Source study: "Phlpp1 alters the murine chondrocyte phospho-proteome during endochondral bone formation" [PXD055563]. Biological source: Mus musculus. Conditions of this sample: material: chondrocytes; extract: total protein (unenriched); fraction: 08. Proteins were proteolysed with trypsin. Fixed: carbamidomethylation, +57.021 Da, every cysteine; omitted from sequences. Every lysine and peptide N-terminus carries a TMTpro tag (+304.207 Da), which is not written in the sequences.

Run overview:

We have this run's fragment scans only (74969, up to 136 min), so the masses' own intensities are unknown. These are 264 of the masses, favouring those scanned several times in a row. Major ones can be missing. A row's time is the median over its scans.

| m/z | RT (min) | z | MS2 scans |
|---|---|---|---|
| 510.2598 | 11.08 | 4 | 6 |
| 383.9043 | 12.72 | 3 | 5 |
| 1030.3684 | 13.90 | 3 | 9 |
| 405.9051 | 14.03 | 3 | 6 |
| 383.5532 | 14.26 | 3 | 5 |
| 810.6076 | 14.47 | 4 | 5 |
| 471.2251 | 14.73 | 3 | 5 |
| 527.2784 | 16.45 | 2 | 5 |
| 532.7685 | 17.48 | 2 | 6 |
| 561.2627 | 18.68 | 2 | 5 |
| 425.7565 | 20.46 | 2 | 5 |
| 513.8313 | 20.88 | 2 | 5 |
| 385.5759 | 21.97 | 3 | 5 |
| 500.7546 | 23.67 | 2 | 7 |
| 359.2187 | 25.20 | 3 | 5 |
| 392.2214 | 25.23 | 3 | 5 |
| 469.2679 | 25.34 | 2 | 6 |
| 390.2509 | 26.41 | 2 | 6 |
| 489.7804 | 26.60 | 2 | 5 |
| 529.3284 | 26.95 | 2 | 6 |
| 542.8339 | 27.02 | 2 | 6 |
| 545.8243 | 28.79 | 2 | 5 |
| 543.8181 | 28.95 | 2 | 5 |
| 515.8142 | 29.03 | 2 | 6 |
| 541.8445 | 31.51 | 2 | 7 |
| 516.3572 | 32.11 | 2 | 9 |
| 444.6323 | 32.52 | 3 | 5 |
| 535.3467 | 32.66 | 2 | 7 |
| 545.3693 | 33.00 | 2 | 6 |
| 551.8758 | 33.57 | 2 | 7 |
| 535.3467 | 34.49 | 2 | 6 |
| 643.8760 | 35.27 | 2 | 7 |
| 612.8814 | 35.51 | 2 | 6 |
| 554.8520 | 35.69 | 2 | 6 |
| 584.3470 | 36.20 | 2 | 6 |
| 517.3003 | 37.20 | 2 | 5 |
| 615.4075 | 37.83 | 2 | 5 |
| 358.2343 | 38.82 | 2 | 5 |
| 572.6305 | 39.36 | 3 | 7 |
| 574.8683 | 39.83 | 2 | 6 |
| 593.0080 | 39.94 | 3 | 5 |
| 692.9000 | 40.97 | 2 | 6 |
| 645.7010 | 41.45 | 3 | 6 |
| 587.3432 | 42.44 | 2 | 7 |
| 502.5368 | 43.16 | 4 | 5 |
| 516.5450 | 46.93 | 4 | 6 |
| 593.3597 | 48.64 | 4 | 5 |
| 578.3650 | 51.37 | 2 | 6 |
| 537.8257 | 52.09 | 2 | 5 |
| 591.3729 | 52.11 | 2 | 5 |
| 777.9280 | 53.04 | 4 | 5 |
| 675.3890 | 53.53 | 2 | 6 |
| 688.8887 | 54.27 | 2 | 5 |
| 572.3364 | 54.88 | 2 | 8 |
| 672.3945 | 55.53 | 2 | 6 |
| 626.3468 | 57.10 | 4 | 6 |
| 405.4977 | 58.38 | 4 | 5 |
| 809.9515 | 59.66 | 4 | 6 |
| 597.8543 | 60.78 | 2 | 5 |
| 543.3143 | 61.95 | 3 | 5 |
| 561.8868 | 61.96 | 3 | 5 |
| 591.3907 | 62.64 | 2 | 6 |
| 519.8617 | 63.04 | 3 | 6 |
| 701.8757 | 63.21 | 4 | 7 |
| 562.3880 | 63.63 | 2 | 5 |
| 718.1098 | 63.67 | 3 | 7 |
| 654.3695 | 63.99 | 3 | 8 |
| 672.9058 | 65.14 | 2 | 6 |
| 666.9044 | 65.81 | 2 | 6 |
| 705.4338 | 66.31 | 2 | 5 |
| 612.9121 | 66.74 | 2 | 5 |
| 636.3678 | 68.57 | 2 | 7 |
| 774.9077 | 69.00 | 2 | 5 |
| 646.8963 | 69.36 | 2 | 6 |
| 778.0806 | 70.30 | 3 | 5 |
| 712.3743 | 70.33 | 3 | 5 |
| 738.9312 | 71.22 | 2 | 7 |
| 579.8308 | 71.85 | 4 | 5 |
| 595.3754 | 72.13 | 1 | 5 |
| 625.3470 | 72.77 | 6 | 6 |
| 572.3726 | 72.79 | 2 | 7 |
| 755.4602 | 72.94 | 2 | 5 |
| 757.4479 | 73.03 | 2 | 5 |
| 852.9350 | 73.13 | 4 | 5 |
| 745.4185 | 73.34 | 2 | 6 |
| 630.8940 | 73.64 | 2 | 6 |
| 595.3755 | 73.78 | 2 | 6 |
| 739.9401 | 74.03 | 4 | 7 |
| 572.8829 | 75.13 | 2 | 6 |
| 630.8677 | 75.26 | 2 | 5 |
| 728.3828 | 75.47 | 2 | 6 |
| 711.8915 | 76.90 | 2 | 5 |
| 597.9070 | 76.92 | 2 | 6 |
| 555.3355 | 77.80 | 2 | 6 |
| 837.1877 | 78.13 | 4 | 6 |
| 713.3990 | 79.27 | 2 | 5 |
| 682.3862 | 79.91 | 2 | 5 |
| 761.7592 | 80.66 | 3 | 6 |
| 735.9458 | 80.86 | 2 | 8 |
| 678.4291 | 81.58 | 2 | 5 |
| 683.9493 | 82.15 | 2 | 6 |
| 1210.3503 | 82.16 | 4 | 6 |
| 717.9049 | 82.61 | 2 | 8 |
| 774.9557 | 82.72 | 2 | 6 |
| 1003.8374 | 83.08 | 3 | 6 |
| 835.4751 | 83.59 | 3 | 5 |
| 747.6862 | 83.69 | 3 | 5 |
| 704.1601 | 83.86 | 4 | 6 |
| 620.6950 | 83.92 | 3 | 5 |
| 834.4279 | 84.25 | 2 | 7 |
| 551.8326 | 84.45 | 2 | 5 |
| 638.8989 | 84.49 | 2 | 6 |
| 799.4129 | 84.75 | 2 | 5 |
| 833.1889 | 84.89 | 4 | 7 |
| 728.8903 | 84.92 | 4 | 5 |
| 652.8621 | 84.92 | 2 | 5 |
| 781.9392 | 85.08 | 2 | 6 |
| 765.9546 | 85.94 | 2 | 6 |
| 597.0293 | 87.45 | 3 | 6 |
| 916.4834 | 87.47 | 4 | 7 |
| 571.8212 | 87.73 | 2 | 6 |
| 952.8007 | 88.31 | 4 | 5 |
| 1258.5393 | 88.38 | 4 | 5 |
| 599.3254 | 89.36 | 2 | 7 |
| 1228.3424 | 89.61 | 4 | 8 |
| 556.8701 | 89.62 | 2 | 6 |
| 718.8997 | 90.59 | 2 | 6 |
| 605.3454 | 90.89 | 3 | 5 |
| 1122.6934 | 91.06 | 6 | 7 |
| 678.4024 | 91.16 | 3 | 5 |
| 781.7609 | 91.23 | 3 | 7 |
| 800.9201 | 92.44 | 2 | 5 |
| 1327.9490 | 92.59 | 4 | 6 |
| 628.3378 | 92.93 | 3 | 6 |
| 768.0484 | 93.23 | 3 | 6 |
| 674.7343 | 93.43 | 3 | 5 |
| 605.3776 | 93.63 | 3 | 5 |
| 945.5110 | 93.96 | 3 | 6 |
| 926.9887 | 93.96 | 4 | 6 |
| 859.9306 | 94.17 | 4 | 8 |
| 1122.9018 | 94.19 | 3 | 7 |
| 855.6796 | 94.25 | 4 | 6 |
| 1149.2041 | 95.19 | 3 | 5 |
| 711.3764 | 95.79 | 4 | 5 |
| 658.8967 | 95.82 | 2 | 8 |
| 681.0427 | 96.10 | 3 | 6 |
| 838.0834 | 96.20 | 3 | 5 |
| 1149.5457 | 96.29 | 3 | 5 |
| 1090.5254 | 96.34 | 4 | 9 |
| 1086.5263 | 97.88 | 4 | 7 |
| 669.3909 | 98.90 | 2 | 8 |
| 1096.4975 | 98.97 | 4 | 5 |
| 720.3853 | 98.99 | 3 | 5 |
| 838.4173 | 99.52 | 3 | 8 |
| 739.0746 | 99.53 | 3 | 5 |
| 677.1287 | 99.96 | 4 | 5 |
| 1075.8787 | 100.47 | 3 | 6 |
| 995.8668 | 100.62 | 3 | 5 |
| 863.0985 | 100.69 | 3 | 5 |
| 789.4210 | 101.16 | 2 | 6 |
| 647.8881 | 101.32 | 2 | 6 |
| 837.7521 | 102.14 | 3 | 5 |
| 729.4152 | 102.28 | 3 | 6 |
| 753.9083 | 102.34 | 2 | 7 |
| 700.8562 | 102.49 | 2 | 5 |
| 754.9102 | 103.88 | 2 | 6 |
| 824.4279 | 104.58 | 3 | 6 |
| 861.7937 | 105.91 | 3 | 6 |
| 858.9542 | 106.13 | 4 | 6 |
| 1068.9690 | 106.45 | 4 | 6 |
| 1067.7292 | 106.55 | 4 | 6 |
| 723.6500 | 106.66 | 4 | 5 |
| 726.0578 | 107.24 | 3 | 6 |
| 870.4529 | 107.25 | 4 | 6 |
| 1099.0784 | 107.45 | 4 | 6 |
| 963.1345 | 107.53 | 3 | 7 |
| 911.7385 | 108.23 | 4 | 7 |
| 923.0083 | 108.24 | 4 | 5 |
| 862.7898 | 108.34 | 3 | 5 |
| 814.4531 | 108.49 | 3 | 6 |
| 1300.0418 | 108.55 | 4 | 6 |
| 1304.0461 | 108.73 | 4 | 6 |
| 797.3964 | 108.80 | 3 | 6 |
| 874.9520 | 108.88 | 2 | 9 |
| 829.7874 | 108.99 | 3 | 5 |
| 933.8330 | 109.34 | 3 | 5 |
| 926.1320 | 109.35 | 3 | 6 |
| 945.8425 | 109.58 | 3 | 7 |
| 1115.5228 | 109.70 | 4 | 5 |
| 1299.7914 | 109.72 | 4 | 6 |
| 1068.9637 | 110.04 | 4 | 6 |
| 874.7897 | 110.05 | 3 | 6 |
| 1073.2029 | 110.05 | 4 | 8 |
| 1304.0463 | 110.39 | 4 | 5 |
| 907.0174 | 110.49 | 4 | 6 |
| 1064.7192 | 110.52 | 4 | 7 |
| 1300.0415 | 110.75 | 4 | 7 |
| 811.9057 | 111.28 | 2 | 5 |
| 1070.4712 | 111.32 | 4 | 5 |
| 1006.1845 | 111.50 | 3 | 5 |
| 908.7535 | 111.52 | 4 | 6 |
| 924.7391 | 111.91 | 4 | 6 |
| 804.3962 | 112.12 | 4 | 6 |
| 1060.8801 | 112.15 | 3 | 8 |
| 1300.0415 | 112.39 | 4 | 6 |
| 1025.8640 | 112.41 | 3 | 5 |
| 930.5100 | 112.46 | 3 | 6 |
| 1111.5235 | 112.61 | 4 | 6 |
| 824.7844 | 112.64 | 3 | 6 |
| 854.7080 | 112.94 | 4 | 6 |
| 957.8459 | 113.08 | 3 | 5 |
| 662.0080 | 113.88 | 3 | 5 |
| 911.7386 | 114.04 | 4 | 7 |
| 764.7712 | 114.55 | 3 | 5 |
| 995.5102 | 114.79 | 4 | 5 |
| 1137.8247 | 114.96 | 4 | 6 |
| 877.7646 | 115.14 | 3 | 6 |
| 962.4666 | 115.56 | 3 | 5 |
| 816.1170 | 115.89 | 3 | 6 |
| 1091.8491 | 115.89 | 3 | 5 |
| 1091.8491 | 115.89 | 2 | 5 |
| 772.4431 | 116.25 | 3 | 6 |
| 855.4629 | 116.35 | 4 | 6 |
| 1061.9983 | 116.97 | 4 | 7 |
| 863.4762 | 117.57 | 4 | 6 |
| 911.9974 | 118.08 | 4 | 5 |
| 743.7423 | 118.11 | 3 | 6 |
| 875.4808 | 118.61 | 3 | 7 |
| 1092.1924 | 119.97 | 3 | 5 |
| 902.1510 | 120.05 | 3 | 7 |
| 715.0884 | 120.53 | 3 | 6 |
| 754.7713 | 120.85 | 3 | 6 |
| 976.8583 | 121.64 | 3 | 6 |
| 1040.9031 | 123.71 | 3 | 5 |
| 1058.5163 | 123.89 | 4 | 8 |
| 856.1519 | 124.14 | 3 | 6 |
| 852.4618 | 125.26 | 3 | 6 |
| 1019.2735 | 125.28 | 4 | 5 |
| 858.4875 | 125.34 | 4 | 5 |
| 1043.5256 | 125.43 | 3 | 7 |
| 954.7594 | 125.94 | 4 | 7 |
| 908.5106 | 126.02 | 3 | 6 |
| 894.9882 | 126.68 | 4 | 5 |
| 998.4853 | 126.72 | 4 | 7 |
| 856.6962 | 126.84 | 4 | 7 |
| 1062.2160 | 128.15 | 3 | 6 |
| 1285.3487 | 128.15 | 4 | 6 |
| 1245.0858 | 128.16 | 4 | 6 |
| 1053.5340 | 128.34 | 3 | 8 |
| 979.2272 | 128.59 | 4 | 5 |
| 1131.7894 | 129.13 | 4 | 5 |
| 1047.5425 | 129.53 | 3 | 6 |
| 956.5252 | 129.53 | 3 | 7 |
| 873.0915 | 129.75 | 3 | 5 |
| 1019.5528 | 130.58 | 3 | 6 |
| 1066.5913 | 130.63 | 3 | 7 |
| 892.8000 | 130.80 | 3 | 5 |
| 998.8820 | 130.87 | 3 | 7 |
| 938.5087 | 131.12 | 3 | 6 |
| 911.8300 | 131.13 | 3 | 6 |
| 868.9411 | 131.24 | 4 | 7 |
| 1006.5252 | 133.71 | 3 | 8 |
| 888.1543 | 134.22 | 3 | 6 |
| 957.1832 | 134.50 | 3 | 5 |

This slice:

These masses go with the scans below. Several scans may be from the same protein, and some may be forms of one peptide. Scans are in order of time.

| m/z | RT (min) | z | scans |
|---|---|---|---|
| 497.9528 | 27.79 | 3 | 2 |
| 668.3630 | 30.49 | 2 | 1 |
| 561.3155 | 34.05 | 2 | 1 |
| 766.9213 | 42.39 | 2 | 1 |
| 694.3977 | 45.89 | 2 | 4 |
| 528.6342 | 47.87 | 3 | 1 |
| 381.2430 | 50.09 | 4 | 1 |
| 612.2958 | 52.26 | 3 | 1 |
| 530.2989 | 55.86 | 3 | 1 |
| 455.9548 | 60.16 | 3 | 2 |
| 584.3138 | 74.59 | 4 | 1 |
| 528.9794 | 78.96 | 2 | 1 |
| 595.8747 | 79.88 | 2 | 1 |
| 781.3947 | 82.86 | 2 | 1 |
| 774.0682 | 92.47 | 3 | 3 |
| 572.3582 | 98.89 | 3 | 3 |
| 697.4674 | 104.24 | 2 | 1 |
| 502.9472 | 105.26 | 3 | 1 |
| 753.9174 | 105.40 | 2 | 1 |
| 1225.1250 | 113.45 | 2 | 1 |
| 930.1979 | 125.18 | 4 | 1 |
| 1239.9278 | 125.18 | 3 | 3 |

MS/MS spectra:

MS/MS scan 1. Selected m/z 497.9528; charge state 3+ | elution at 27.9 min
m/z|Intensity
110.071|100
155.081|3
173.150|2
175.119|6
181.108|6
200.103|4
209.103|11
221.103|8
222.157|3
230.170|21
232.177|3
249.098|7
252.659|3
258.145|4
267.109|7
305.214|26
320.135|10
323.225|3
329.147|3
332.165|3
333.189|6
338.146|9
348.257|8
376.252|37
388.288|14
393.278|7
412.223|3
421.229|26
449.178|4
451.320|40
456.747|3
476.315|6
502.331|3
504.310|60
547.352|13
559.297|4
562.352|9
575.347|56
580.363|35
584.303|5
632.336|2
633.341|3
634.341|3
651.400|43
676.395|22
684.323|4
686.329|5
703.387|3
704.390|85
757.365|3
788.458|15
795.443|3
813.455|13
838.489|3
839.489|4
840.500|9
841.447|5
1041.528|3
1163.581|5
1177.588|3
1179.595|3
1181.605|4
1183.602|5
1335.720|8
Candidate sequences:
1. AQAEHAEK [confident]
Fragment assignments:
imm. H 110.071
internal HA-CO 181.108
internal QA 200.103
internal HA 209.103
internal EH-H2O 249.098
internal EH 267.109
whole tag 305.214
internal AEH-H2O 320.135
internal QAE 329.147
internal AEH 338.146
a1 348.257
b1 376.252
b5-H2O^2 412.223
b5^2 421.229
y1 451.320
b6^2 456.747
a2 476.315
b2 504.310
a3 547.352
y2-H2O 562.352
b3 575.347
y2 580.363
y3 651.400
a4 676.395
b4 704.390
y4 788.458
a5 813.455
b5 841.447
b7 1041.528

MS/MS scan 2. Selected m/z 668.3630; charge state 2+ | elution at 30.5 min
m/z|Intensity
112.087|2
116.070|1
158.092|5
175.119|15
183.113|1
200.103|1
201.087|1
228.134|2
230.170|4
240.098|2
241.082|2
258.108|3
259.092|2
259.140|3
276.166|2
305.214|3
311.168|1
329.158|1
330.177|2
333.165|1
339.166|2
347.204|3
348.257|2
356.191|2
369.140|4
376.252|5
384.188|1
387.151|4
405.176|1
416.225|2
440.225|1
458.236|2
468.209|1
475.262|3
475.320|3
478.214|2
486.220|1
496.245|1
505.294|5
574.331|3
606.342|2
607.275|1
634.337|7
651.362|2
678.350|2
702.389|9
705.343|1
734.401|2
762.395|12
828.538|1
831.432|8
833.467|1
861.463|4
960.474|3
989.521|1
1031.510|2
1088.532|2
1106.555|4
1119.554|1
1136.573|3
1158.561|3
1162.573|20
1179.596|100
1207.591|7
Candidate sequences:
1. AEEQVQATR [confident]
Fragment assignments:
imm. R-NH3 112.087
y1-NH3 158.092
y1 175.119
y2-NH3 259.140
y2 276.166
whole tag 305.214
y3-NH3 330.177
y3 347.204
a1 348.257
internal QVQ 356.191
internal EEQ-H2O 369.140
b1 376.252
internal EEQ 387.151
y4-NH3 458.236
y4 475.262
internal EEQV 486.220
b2 505.294
y5 574.331
a3 606.342
b3 634.337
y6 702.389
a4 734.401
b4 762.395
y7 831.432
a5 833.467
b5 861.463
y8 960.474
b6 989.521

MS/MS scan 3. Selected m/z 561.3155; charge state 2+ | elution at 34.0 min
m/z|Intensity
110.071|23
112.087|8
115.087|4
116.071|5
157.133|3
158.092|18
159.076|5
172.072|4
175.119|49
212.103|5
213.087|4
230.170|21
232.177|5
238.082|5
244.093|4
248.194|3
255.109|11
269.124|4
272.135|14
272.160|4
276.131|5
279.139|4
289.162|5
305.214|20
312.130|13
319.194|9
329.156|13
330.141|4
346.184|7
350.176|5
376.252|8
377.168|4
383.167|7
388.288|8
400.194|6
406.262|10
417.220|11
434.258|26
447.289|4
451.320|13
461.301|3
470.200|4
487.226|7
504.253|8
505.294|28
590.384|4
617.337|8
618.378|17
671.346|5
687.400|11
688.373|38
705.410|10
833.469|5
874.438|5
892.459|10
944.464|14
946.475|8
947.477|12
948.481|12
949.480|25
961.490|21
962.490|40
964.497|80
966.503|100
Candidate sequences:
1. EALSAGNR [confident]
Fragment assignments:
imm. R-NH3 112.087
y1-NH3 158.092
y1 175.119
y2-NH3 272.135
internal ALS 272.160
y2 289.162
whole tag 305.214
y3-NH3 329.156
internal SAGN 330.141
y3 346.184
y4-NH3 400.194
a1 406.262
y4 417.220
b1 434.258
y5-NH3 487.226
y5 504.253
b2 505.294
a3 590.384
y6 617.337
b3 618.378
y7-NH3 671.346
b4-H2O 687.400
y7 688.373
b4 705.410
b6 833.469

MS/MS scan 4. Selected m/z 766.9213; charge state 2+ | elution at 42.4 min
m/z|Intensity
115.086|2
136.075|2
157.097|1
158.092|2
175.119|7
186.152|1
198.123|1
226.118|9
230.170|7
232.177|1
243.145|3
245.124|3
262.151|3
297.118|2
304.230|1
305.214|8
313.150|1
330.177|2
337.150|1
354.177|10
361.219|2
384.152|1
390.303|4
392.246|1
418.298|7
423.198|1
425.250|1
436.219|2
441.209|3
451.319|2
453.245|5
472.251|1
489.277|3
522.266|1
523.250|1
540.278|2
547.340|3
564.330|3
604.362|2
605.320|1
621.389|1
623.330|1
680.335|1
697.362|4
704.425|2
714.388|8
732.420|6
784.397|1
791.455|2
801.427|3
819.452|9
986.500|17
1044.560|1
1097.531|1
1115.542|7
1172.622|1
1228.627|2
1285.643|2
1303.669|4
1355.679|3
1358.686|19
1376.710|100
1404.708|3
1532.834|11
Candidate sequences:
1. LEGQSPQQVSR [confident]
Fragment assignments:
y1-NH3 158.092
y1 175.119
y2-NH3 245.124
y2 262.151
whole tag 305.214
internal QSP 313.150
internal PQQ 354.177
y3 361.219
a1 390.303
b1 418.298
internal QSPQ 441.209
internal PQQV 453.245
y4-NH3 472.251
y4 489.277
internal PQQVS 540.278
b2 547.340
b3 604.362
y6-NH3 697.362
a4 704.425
y6 714.388
b4 732.420
y7-NH3 784.397
a5 791.455
y7 801.427
b5 819.452
y9 986.500
b7 1044.560
y10-H2O 1097.531
y10 1115.542
b8 1172.622
prec 1532.834

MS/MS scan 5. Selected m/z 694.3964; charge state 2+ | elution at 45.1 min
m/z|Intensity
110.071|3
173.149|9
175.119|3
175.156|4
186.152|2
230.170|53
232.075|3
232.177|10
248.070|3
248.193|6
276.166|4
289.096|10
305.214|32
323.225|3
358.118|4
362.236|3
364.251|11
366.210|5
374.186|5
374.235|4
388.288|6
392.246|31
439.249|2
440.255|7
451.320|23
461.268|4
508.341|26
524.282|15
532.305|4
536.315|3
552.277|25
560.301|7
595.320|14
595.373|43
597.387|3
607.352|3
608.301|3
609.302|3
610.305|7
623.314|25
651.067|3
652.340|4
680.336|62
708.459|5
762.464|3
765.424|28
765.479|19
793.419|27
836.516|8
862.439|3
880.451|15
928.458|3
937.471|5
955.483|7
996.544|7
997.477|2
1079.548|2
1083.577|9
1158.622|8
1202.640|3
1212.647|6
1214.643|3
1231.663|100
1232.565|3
Candidate sequences:
1. SCAGISGK [confident]
Fragment assignments:
internal CA 232.075
internal CAG 289.096
whole tag 305.214
a1 364.251
y5-H2O^2 374.235
b1 392.246
y1 451.320
y2 508.341
a2 524.282
b2 552.277
a3 595.320
y3 595.373
b3 623.314
a4 652.340
b4 680.336
y4 708.459
a5 765.424
y5 765.479
b5 793.419
y6 836.516
b6-H2O 862.439
b6 880.451
b7 937.471
y7 996.544

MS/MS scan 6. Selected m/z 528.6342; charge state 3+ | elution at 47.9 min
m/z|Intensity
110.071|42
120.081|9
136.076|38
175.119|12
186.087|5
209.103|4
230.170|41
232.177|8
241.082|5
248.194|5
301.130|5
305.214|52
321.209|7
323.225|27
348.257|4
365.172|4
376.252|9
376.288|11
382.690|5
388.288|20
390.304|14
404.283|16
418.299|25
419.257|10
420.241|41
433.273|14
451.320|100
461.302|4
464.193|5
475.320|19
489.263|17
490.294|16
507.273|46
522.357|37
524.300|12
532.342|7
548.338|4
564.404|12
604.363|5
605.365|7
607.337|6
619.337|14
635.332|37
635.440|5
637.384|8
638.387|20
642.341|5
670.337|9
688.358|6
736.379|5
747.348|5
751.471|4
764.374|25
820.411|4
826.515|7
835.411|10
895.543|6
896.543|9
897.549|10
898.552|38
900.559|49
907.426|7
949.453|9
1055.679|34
Candidate sequences:
1. DSQEANLAK [confident]
Fragment assignments:
whole tag 305.214
b1 420.241
y1 451.320
b2-H2O 489.263
b2 507.273
y2 522.357
a3 607.337
b3 635.332
y3 635.440
a4 736.379
b4-NH3 747.348
b4 764.374
b5 835.411
b6 949.453

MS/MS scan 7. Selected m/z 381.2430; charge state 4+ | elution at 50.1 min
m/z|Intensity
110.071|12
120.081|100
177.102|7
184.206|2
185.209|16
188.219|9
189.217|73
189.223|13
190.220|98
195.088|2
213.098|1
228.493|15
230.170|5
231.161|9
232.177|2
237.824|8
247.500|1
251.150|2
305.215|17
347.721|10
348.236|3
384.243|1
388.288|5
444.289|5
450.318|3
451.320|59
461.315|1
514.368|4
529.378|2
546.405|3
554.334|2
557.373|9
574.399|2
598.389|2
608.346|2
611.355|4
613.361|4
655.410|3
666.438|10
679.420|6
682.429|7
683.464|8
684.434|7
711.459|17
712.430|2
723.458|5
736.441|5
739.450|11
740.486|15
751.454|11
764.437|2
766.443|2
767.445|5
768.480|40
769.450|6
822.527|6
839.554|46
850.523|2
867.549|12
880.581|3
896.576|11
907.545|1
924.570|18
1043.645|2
Candidate sequences:
1. RIHGVGFK [confident]
Fragment assignments:
imm. H 110.071
imm. F 120.081
internal HG 195.088
b1^2 231.161
b3^3 237.824
internal IH 251.150
whole tag 305.215
b3-NH3^2 347.721
y1 451.320
b1 461.315
a2 546.405
b2-NH3 557.373
b2 574.399
y2 598.389
y3 655.410
a3 683.464
b3 711.459
a4 740.486
b4-NH3 751.454
b4 768.480
a5 839.554
b5-NH3 850.523
b5 867.549
a6 896.576
b6-NH3 907.545
b6 924.570

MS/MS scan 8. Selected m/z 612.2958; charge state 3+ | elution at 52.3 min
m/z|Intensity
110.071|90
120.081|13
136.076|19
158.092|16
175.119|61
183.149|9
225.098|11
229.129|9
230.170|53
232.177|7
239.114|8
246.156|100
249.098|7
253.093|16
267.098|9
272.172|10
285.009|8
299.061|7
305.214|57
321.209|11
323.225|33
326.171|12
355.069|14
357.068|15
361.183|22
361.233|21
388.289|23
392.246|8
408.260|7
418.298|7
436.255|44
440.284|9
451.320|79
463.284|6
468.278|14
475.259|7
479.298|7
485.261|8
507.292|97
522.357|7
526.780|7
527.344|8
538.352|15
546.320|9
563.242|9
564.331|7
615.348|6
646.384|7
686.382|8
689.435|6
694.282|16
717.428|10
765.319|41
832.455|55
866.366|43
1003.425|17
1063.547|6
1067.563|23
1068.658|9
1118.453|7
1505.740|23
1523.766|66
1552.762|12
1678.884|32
Candidate sequences:
1. MAPIDHTAMSDDAR [confident]
Fragment assignments:
imm. H 110.071
y1-NH3 158.092
y1 175.119
internal DH-CO 225.098
y2-NH3 229.129
internal HT 239.114
y2 246.156
internal DH 253.093
whole tag 305.214
internal PID 326.171
y3 361.183
a1 408.260
b1 436.255
a2 479.298
b6^2 485.261
b2 507.292
b7-H2O^2 526.780
y5 563.242
a4 689.435
y6 694.282
b4 717.428
y7 765.319
b5 832.455
y8 866.366
y9 1003.425
y10 1118.453

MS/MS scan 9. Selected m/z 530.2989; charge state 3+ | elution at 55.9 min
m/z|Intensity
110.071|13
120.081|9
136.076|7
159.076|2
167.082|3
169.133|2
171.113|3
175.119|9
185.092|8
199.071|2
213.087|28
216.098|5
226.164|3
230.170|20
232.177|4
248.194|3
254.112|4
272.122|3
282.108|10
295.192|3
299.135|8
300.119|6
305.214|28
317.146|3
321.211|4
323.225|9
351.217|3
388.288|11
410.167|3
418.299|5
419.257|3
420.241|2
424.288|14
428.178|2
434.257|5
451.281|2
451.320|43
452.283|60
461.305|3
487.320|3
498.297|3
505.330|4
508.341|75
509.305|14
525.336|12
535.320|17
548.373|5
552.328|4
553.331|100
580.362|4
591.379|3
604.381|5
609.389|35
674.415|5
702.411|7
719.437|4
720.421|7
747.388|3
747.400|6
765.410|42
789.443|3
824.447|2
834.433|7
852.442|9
Candidate sequences:
1. FTPDSQTGK [confident]
Fragment assignments:
imm. F 120.081
internal TG 159.076
internal PD-CO 185.092
internal PD 213.087
internal SQ 216.098
y1^2 226.164
internal PDS-H2O 282.108
internal SQT-H2O 299.135
internal PDS 300.119
whole tag 305.214
internal SQT 317.146
a1 424.288
internal PDSQ 428.178
y1 451.320
b1 452.283
y2 508.341
a2 525.336
b2-H2O 535.320
b2 553.331
y3-H2O 591.379
y3 609.389
y4-H2O 719.437
y4-NH3 720.421
b4-H2O 747.400
b4 765.410
a5 824.447
b5-H2O 834.433
b5 852.442

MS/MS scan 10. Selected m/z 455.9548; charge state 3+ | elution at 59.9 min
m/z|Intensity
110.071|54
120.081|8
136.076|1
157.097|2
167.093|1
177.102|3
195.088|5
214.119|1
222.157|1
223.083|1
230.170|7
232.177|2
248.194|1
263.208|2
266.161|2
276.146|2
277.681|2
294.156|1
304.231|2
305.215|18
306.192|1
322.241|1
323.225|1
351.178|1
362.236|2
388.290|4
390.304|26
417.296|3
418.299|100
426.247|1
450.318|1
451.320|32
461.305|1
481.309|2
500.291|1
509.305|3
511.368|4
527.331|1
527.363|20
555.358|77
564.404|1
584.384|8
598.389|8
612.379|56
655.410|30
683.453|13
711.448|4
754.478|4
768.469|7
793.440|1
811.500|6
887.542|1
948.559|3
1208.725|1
Against scan 7, the neutral mass is about 156.10 Da lighter. Shared peaks include that scan's y1, y2 and y3. Moved by the same mass: that scan's b2 to 418.299 (b1 here), b3 to 555.358 (b2 here), b4 to 612.379 (b3 here), b5 to 711.448 (b4 here), b6 to 768.469 (b5 here).
Candidate sequences:
1. IHGVGFK [confident]
Fragment assignments:
imm. H 110.071
imm. F 120.081
internal GV 157.097
internal HG-CO 167.093
internal HG 195.088
internal GVG 214.119
internal HGV 294.156
whole tag 305.215
internal HGVG 351.178
a1 390.304
b1 418.299
y1 451.320
a2 527.363
b2 555.358
a3 584.384
y2 598.389
b3 612.379
y3 655.410
a4 683.453
b4 711.448
y4 754.478
b5 768.469
y5 811.500
y6 948.559

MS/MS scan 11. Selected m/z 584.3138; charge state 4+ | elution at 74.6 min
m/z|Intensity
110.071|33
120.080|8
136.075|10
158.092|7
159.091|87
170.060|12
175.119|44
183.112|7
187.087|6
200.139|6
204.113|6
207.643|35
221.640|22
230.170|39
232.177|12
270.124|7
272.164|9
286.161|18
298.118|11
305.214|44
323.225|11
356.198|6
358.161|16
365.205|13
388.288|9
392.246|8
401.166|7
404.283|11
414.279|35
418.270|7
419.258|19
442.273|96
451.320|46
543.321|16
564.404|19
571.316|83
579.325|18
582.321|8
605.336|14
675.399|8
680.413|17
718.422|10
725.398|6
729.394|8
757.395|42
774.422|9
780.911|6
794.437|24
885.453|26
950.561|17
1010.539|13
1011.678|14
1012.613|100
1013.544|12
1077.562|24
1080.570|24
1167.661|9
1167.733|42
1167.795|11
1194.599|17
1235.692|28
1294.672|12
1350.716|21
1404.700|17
Candidate sequences:
1. HEWQVN[+0.9840]GLDDIKDR [confident]
Fragment assignments:
imm. H 110.071
y1-NH3 158.092
imm. W 159.091
y1 175.119
b1^2 221.640
b2^2 286.161
whole tag 305.214
internal N[+0.9840]GLD 401.166
a1 414.279
y4^2 418.270
b1 442.273
a2 543.321
b2 571.316
y10^2 725.398
a3 729.394
b3 757.395
y11-NH3^2 780.911
b4 885.453
y5 950.561
b13^2 1080.570
y8 1235.692
y9 1350.716

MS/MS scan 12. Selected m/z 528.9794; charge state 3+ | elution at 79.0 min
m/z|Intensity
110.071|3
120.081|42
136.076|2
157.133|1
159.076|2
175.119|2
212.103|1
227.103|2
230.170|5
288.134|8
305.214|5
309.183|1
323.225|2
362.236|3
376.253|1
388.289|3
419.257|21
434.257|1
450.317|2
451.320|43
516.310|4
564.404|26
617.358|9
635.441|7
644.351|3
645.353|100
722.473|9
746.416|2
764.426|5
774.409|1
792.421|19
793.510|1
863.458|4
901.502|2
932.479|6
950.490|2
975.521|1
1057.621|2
Candidate sequences:
1. GGPEFASALK [confident]
Fragment assignments:
imm. F 120.081
internal AS 159.076
internal PE 227.103
whole tag 305.214
b1 362.236
b2 419.257
y1 451.320
b3 516.310
y2 564.404
a4 617.358
y3 635.441
b4 645.353
y4 722.473
a5 764.426
b5-H2O 774.409
b5 792.421
y5 793.510
b6 863.458
b7-H2O 932.479
b7 950.490

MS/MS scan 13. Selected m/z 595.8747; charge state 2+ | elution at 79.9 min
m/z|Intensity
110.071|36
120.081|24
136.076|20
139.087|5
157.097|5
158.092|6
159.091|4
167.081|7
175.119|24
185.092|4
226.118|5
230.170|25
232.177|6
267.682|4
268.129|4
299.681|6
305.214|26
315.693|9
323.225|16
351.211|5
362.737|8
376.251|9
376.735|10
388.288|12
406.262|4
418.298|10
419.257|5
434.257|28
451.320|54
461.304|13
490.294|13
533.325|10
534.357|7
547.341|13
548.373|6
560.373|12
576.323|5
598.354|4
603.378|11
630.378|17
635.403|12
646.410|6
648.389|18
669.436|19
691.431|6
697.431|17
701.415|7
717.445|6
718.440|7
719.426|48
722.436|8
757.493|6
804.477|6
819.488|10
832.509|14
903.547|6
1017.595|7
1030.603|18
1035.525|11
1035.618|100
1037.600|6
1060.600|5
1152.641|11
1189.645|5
Candidate sequences:
1. EVIASVIR [fairly confident]
Fragment assignments:
y1-NH3 158.092
y1 175.119
whole tag 305.214
a1 406.262
b1 434.257
b2 533.325
b3 646.410
b4 717.445
y7 757.493
b5 804.477
b6 903.547

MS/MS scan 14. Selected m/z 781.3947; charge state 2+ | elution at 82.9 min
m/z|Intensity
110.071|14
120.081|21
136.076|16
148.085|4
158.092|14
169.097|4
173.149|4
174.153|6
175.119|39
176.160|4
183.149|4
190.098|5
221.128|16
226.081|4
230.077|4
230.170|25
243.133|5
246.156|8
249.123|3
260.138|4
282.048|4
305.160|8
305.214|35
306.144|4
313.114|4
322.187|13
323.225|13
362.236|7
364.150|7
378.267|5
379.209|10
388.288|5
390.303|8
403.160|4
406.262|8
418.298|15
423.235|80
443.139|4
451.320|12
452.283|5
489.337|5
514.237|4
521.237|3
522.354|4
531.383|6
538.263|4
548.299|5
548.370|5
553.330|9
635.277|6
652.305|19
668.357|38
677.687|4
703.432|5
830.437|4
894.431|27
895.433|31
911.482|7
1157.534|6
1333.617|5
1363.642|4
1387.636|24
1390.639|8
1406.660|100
Candidate sequences:
1. TFDIENDTFR [confident]
Fragment assignments:
imm. F 120.081
y1-NH3 158.092
y1 175.119
y2-NH3 305.160
whole tag 305.214
y2 322.187
internal DTF 364.150
a1 378.267
b1 406.262
y3 423.235
y4-NH3 521.237
y4 538.263
b2 553.330
y5-NH3 635.277
y5 652.305
b3 668.357
y7 894.431

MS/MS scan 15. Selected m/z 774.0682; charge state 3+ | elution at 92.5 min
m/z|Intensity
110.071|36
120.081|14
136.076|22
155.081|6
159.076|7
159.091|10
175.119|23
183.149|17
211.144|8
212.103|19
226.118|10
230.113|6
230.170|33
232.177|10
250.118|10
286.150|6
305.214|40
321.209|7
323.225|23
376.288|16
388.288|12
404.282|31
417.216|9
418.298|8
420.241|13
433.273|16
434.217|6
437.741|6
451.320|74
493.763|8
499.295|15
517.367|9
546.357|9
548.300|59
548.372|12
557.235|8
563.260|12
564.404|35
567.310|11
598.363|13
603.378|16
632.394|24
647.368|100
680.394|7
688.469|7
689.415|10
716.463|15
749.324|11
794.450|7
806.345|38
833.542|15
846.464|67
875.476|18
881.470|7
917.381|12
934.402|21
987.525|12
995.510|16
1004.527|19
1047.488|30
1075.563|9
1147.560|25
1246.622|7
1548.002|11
Candidate sequences:
1. N[+0.9840]GAVQAASAVVLQGGEEMQR [confident]
Fragment assignments:
y1 175.119
internal AAS-H2O 212.103
internal AAS 230.113
y2-NH3 286.150
whole tag 305.214
b1 420.241
y3 434.217
b3 548.300
y4 563.260
b4 647.368
y6 749.324
y7 806.345
b6 846.464
y8-NH3 917.381
y8 934.402
b8 1004.527
y9 1047.488
b9 1075.563

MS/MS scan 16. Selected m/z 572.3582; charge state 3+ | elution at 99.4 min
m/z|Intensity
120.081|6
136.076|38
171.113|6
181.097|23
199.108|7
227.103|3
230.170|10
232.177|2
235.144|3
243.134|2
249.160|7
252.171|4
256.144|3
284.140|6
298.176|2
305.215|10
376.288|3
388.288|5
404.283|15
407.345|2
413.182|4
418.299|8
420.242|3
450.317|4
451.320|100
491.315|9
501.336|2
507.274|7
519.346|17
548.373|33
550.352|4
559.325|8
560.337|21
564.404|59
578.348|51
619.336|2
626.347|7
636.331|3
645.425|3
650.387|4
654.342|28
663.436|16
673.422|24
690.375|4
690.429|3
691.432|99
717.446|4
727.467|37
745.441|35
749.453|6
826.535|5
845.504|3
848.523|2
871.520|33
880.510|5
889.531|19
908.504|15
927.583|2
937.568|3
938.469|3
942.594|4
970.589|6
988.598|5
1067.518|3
Candidate sequences:
1. VSSLPTVYLK [confident]
Fragment assignments:
imm. Y 136.076
internal PT-CO 171.113
internal PT-H2O 181.097
internal PT 199.108
internal SLP 298.176
whole tag 305.215
a1 376.288
b1 404.283
y1 451.320
b2 491.315
a3 550.352
b3-H2O 560.337
y2 564.404
b3 578.348
a4 663.436
b4-H2O 673.422
b4 691.432
y3 727.467
y4 826.535
b6-H2O 871.520
b6 889.531
y5 927.583
b7-H2O 970.589
b7 988.598

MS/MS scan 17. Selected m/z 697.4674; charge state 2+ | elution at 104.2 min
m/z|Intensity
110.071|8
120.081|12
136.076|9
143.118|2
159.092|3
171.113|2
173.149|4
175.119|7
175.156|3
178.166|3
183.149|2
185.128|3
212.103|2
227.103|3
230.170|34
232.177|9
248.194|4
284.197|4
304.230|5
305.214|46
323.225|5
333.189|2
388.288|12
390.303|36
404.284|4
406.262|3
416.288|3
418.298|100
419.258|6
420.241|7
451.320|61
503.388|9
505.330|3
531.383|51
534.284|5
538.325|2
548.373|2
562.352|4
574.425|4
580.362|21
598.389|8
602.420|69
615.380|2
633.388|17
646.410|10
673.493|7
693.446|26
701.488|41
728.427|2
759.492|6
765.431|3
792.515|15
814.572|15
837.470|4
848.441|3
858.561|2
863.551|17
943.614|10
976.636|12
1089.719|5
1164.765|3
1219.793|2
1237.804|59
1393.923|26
Candidate sequences:
1. LIAVLEK [leaning]
2. LLAVLEK [doubtful]
Fragment assignments (top candidate):
internal AV-CO 143.118
internal AV 171.113
internal IA 185.128
internal IAV 284.197
whole tag 305.214
a1 390.303
b1 418.298
y1 451.320
a2 503.388
b2 531.383
y2-H2O 562.352
a3 574.425
y2 580.362
b3 602.420
a4 673.493
y3 693.446
b4 701.488
y4 792.515
b5 814.572
y5 863.551
b6 943.614
y6 976.636
prec 1393.923

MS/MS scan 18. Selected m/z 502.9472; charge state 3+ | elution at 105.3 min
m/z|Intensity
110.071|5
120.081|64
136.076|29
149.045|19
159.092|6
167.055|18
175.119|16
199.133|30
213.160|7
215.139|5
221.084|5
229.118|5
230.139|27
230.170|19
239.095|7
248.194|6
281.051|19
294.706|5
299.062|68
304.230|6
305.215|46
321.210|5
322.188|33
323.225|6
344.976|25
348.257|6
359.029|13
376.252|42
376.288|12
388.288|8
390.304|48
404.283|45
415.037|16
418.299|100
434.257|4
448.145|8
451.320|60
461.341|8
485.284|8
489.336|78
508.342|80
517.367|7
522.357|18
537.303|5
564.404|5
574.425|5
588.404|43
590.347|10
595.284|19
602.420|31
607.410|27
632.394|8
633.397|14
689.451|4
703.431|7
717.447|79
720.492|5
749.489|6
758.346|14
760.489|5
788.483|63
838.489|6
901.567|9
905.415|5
Candidate sequences:
1. ALLFYGTDFR [confident]
Fragment assignments:
imm. F 120.081
imm. Y 136.076
y1 175.119
whole tag 305.215
y2 322.188
a1 348.257
b1 376.252
a2 461.341
b2 489.336
a3 574.425
y5 595.284
b3 602.420
b4 749.489
y6 758.346
y7 905.415

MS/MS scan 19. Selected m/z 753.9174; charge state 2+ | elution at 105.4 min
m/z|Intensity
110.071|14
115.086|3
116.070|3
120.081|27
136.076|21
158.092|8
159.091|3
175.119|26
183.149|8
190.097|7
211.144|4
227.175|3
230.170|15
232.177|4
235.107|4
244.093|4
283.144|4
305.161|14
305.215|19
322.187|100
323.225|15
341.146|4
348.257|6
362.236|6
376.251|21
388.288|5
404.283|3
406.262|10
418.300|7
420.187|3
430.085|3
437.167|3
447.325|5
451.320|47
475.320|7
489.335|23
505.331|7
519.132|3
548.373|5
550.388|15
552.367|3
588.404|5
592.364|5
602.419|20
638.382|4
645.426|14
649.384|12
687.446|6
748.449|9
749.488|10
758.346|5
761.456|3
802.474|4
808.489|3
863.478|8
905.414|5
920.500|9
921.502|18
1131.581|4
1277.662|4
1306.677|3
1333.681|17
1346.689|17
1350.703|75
The same neutral mass as scan 18, at another charge and at about the same time. Recurring here: scan 18's b1, b2, b3, b4, y1, y2, y6 and y7.
Candidate sequences:
1. ALLFYGTDFR [confident]
Fragment assignments:
imm. F 120.081
imm. Y 136.076
y1-NH3 158.092
y1 175.119
y2-NH3 305.161
whole tag 305.215
y2 322.187
a1 348.257
b1 376.251
y3-NH3 420.187
internal YGTD 437.167
b2 489.335
b3 602.419
b4 749.488
y6 758.346
y7 905.414
y9 1131.581

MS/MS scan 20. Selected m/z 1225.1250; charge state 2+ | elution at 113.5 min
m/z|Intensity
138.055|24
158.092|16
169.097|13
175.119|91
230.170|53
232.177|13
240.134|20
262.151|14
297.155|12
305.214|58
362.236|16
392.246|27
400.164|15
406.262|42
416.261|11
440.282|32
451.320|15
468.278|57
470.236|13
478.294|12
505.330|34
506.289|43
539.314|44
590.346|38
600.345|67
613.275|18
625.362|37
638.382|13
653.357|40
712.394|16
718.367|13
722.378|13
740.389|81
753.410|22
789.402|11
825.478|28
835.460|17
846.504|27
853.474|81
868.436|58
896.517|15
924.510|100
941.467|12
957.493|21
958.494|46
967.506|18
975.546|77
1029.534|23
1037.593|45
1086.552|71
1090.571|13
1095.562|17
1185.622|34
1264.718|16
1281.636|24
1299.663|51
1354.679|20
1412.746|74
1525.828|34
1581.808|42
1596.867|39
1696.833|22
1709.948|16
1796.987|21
Candidate sequences:
1. YAVDDVQYTDEIASVLTSR [confident]
Fragment assignments:
y1-NH3 158.092
y1 175.119
y2 262.151
whole tag 305.214
a1 440.282
b1 468.278
b2 539.314
b3 638.382
b4 753.410
y8 846.504
b5 868.436
b6 967.506
y9 975.546
y10 1090.571
b7 1095.562
y12 1354.679
y14 1581.808
y15 1696.833

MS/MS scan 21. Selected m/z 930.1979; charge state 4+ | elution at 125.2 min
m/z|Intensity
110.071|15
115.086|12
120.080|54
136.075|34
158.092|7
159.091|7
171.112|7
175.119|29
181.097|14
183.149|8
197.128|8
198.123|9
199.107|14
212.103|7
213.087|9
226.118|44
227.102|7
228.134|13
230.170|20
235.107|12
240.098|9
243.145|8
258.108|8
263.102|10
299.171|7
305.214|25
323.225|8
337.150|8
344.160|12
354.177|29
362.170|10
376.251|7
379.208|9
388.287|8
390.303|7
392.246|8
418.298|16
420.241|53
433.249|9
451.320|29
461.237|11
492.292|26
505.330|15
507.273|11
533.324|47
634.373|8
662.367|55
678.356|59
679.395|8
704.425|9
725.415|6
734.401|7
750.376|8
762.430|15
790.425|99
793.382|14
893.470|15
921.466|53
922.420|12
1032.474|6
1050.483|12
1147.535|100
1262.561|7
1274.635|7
Candidate sequences:
1. DIEQMPQQPTYVQALFDFDPQEDGELGFR [confident]
Fragment assignments:
imm. F 120.080
imm. Y 136.075
y1-NH3 158.092
internal LG 171.112
y1 175.119
internal PT-H2O 181.097
internal PQ-CO 198.123
internal PT 199.107
internal DP 213.087
internal PQ 226.118
internal VQ 228.134
internal FD-CO 235.107
internal EQ-H2O 240.098
internal EQ 258.108
internal FD 263.102
internal VQA 299.171
whole tag 305.214
internal PTY-H2O 344.160
internal PQQ 354.177
internal PTY 362.170
y3 379.208
a1 392.246
b1 420.241
internal PTYV 461.237
y4 492.292
a2 505.330
b2 533.324
a3 634.373
b3 662.367
y6 678.356
a4 762.430
b4 790.425
y7 793.382
a5 893.470
b5 921.466
y8 922.420
y9-H2O 1032.474
y9 1050.483
y10 1147.535
y11 1262.561
b8 1274.635

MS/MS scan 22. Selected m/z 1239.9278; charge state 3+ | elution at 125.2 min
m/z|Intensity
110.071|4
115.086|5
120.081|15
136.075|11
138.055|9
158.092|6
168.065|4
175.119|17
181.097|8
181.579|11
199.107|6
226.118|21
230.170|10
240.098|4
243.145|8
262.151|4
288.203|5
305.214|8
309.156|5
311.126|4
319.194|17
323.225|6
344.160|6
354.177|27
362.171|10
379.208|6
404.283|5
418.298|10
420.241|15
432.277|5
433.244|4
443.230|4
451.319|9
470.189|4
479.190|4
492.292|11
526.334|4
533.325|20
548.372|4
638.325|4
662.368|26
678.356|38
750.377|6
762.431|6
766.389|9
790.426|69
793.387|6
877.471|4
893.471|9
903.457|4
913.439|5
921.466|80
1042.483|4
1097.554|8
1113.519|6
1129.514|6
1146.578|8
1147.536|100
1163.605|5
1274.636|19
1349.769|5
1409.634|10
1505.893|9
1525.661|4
Same neutral mass as scan 21, at another charge and at about the same time. Recurring here: that scan's b5, b8, y1, y3, y4, y6, y7 and y10.
Candidate sequences:
1. DIEQMPQQPTYVQALFDFDPQEDGELGFR [confident]
Fragment assignments:
imm. F 120.081
imm. Y 136.075
y1-NH3 158.092
y1 175.119
internal PT-H2O 181.097
internal PT 199.107
internal PQ 226.118
whole tag 305.214
internal PTY-H2O 344.160
internal PQQ 354.177
internal PTY 362.171
y3 379.208
b1 420.241
internal DPQE 470.189
y4 492.292
b2 533.325
b3 662.368
y6 678.356
a4 762.431
b4 790.426
y7 793.387
a5 893.471
b5-H2O 903.457
b5 921.466
b7 1146.578
y10 1147.536
b8 1274.636
y12 1409.634

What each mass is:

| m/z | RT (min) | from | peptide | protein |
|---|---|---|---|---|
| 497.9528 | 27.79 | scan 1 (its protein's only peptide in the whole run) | AQAEHAEK | Brd4 (rests on one peptide) |
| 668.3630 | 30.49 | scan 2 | AEEQVQATR | Tax1bp1 |
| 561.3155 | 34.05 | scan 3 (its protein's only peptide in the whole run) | EALSAGNR | Dnajb14 (rests on one peptide) |
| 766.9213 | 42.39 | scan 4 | LEGQSPQQVSR | Tax1bp1 |
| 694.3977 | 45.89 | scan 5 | SCAGISGK | Kdelr3 (or a close relative) |
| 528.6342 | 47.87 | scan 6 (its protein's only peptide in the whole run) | DSQEANLAK | Ebpl (rests on one peptide) |
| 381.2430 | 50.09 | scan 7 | RIHGVGFK | Rpl31 |
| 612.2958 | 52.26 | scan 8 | MAPIDHTAMSDDAR | Aatf |
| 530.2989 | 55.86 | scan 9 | FTPDSQTGK | Wtap |
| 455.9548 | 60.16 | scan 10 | IHGVGFK | Rpl31 |
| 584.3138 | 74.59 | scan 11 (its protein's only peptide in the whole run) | HEWQVN[+0.9840]GLDDIKDR | Cfl2 (rests on one peptide) |
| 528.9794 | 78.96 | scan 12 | GGPEFASALK | Aatf |
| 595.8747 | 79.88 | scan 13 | EVIASVIR | Psme4 |
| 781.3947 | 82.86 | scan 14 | TFDIENDTFR | Kdelr3 |
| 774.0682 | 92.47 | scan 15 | N[+0.9840]GAVQAASAVVLQGGEEMQR | Pepd |
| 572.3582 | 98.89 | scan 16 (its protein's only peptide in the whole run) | VSSLPTVYLK | Ctsd (rests on one peptide) |
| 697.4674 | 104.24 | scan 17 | LIAVLEK (I or L uncertain) | Tax1bp1 (or a close relative) |
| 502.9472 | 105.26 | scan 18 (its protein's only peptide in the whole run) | ALLFYGTDFR | Fut11 (rests on one peptide) |
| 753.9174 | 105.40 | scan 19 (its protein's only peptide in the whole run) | ALLFYGTDFR | Fut11 (rests on one peptide) |
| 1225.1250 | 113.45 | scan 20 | YAVDDVQYTDEIASVLTSR | Pepd |
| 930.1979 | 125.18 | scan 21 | DIEQMPQQPTYVQALFDFDPQEDGELGFR | Grb2 |
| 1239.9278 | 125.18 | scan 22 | DIEQMPQQPTYVQALFDFDPQEDGELGFR | Grb2 |

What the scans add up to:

- Scans 2, 4 and 17: 3 peptides of Tax1-binding protein 1 homolog (Tax1bp1, Q3UKC1). These scans cover residues 167-173, 359-367 and 628-638 of its 814 residues. 1 of the peptides could also come from a close relative.
- Scans 5 and 14: 2 peptides of ER lumen protein-retaining receptor 3 (Kdelr3, Q8R1L4). These scans cover residues 28-35 and 85-94 of its 214 residues. 1 of the peptides could also come from a close relative.
- Scans 7 and 10: 2 peptides of Large ribosomal subunit protein eL31 (Rpl31, P62900). These scans cover residues 32-39 of its 125 residues.
- Scans 8 and 12: 2 peptides of Protein AATF (Aatf, Q9JKX4). These scans cover residues 234-243 and 493-506 of its 526 residues.
- Scans 15 and 20: 2 peptides of Xaa-Pro dipeptidase (Pepd, Q11136). These scans cover residues 37-56 and 121-139 of its 493 residues.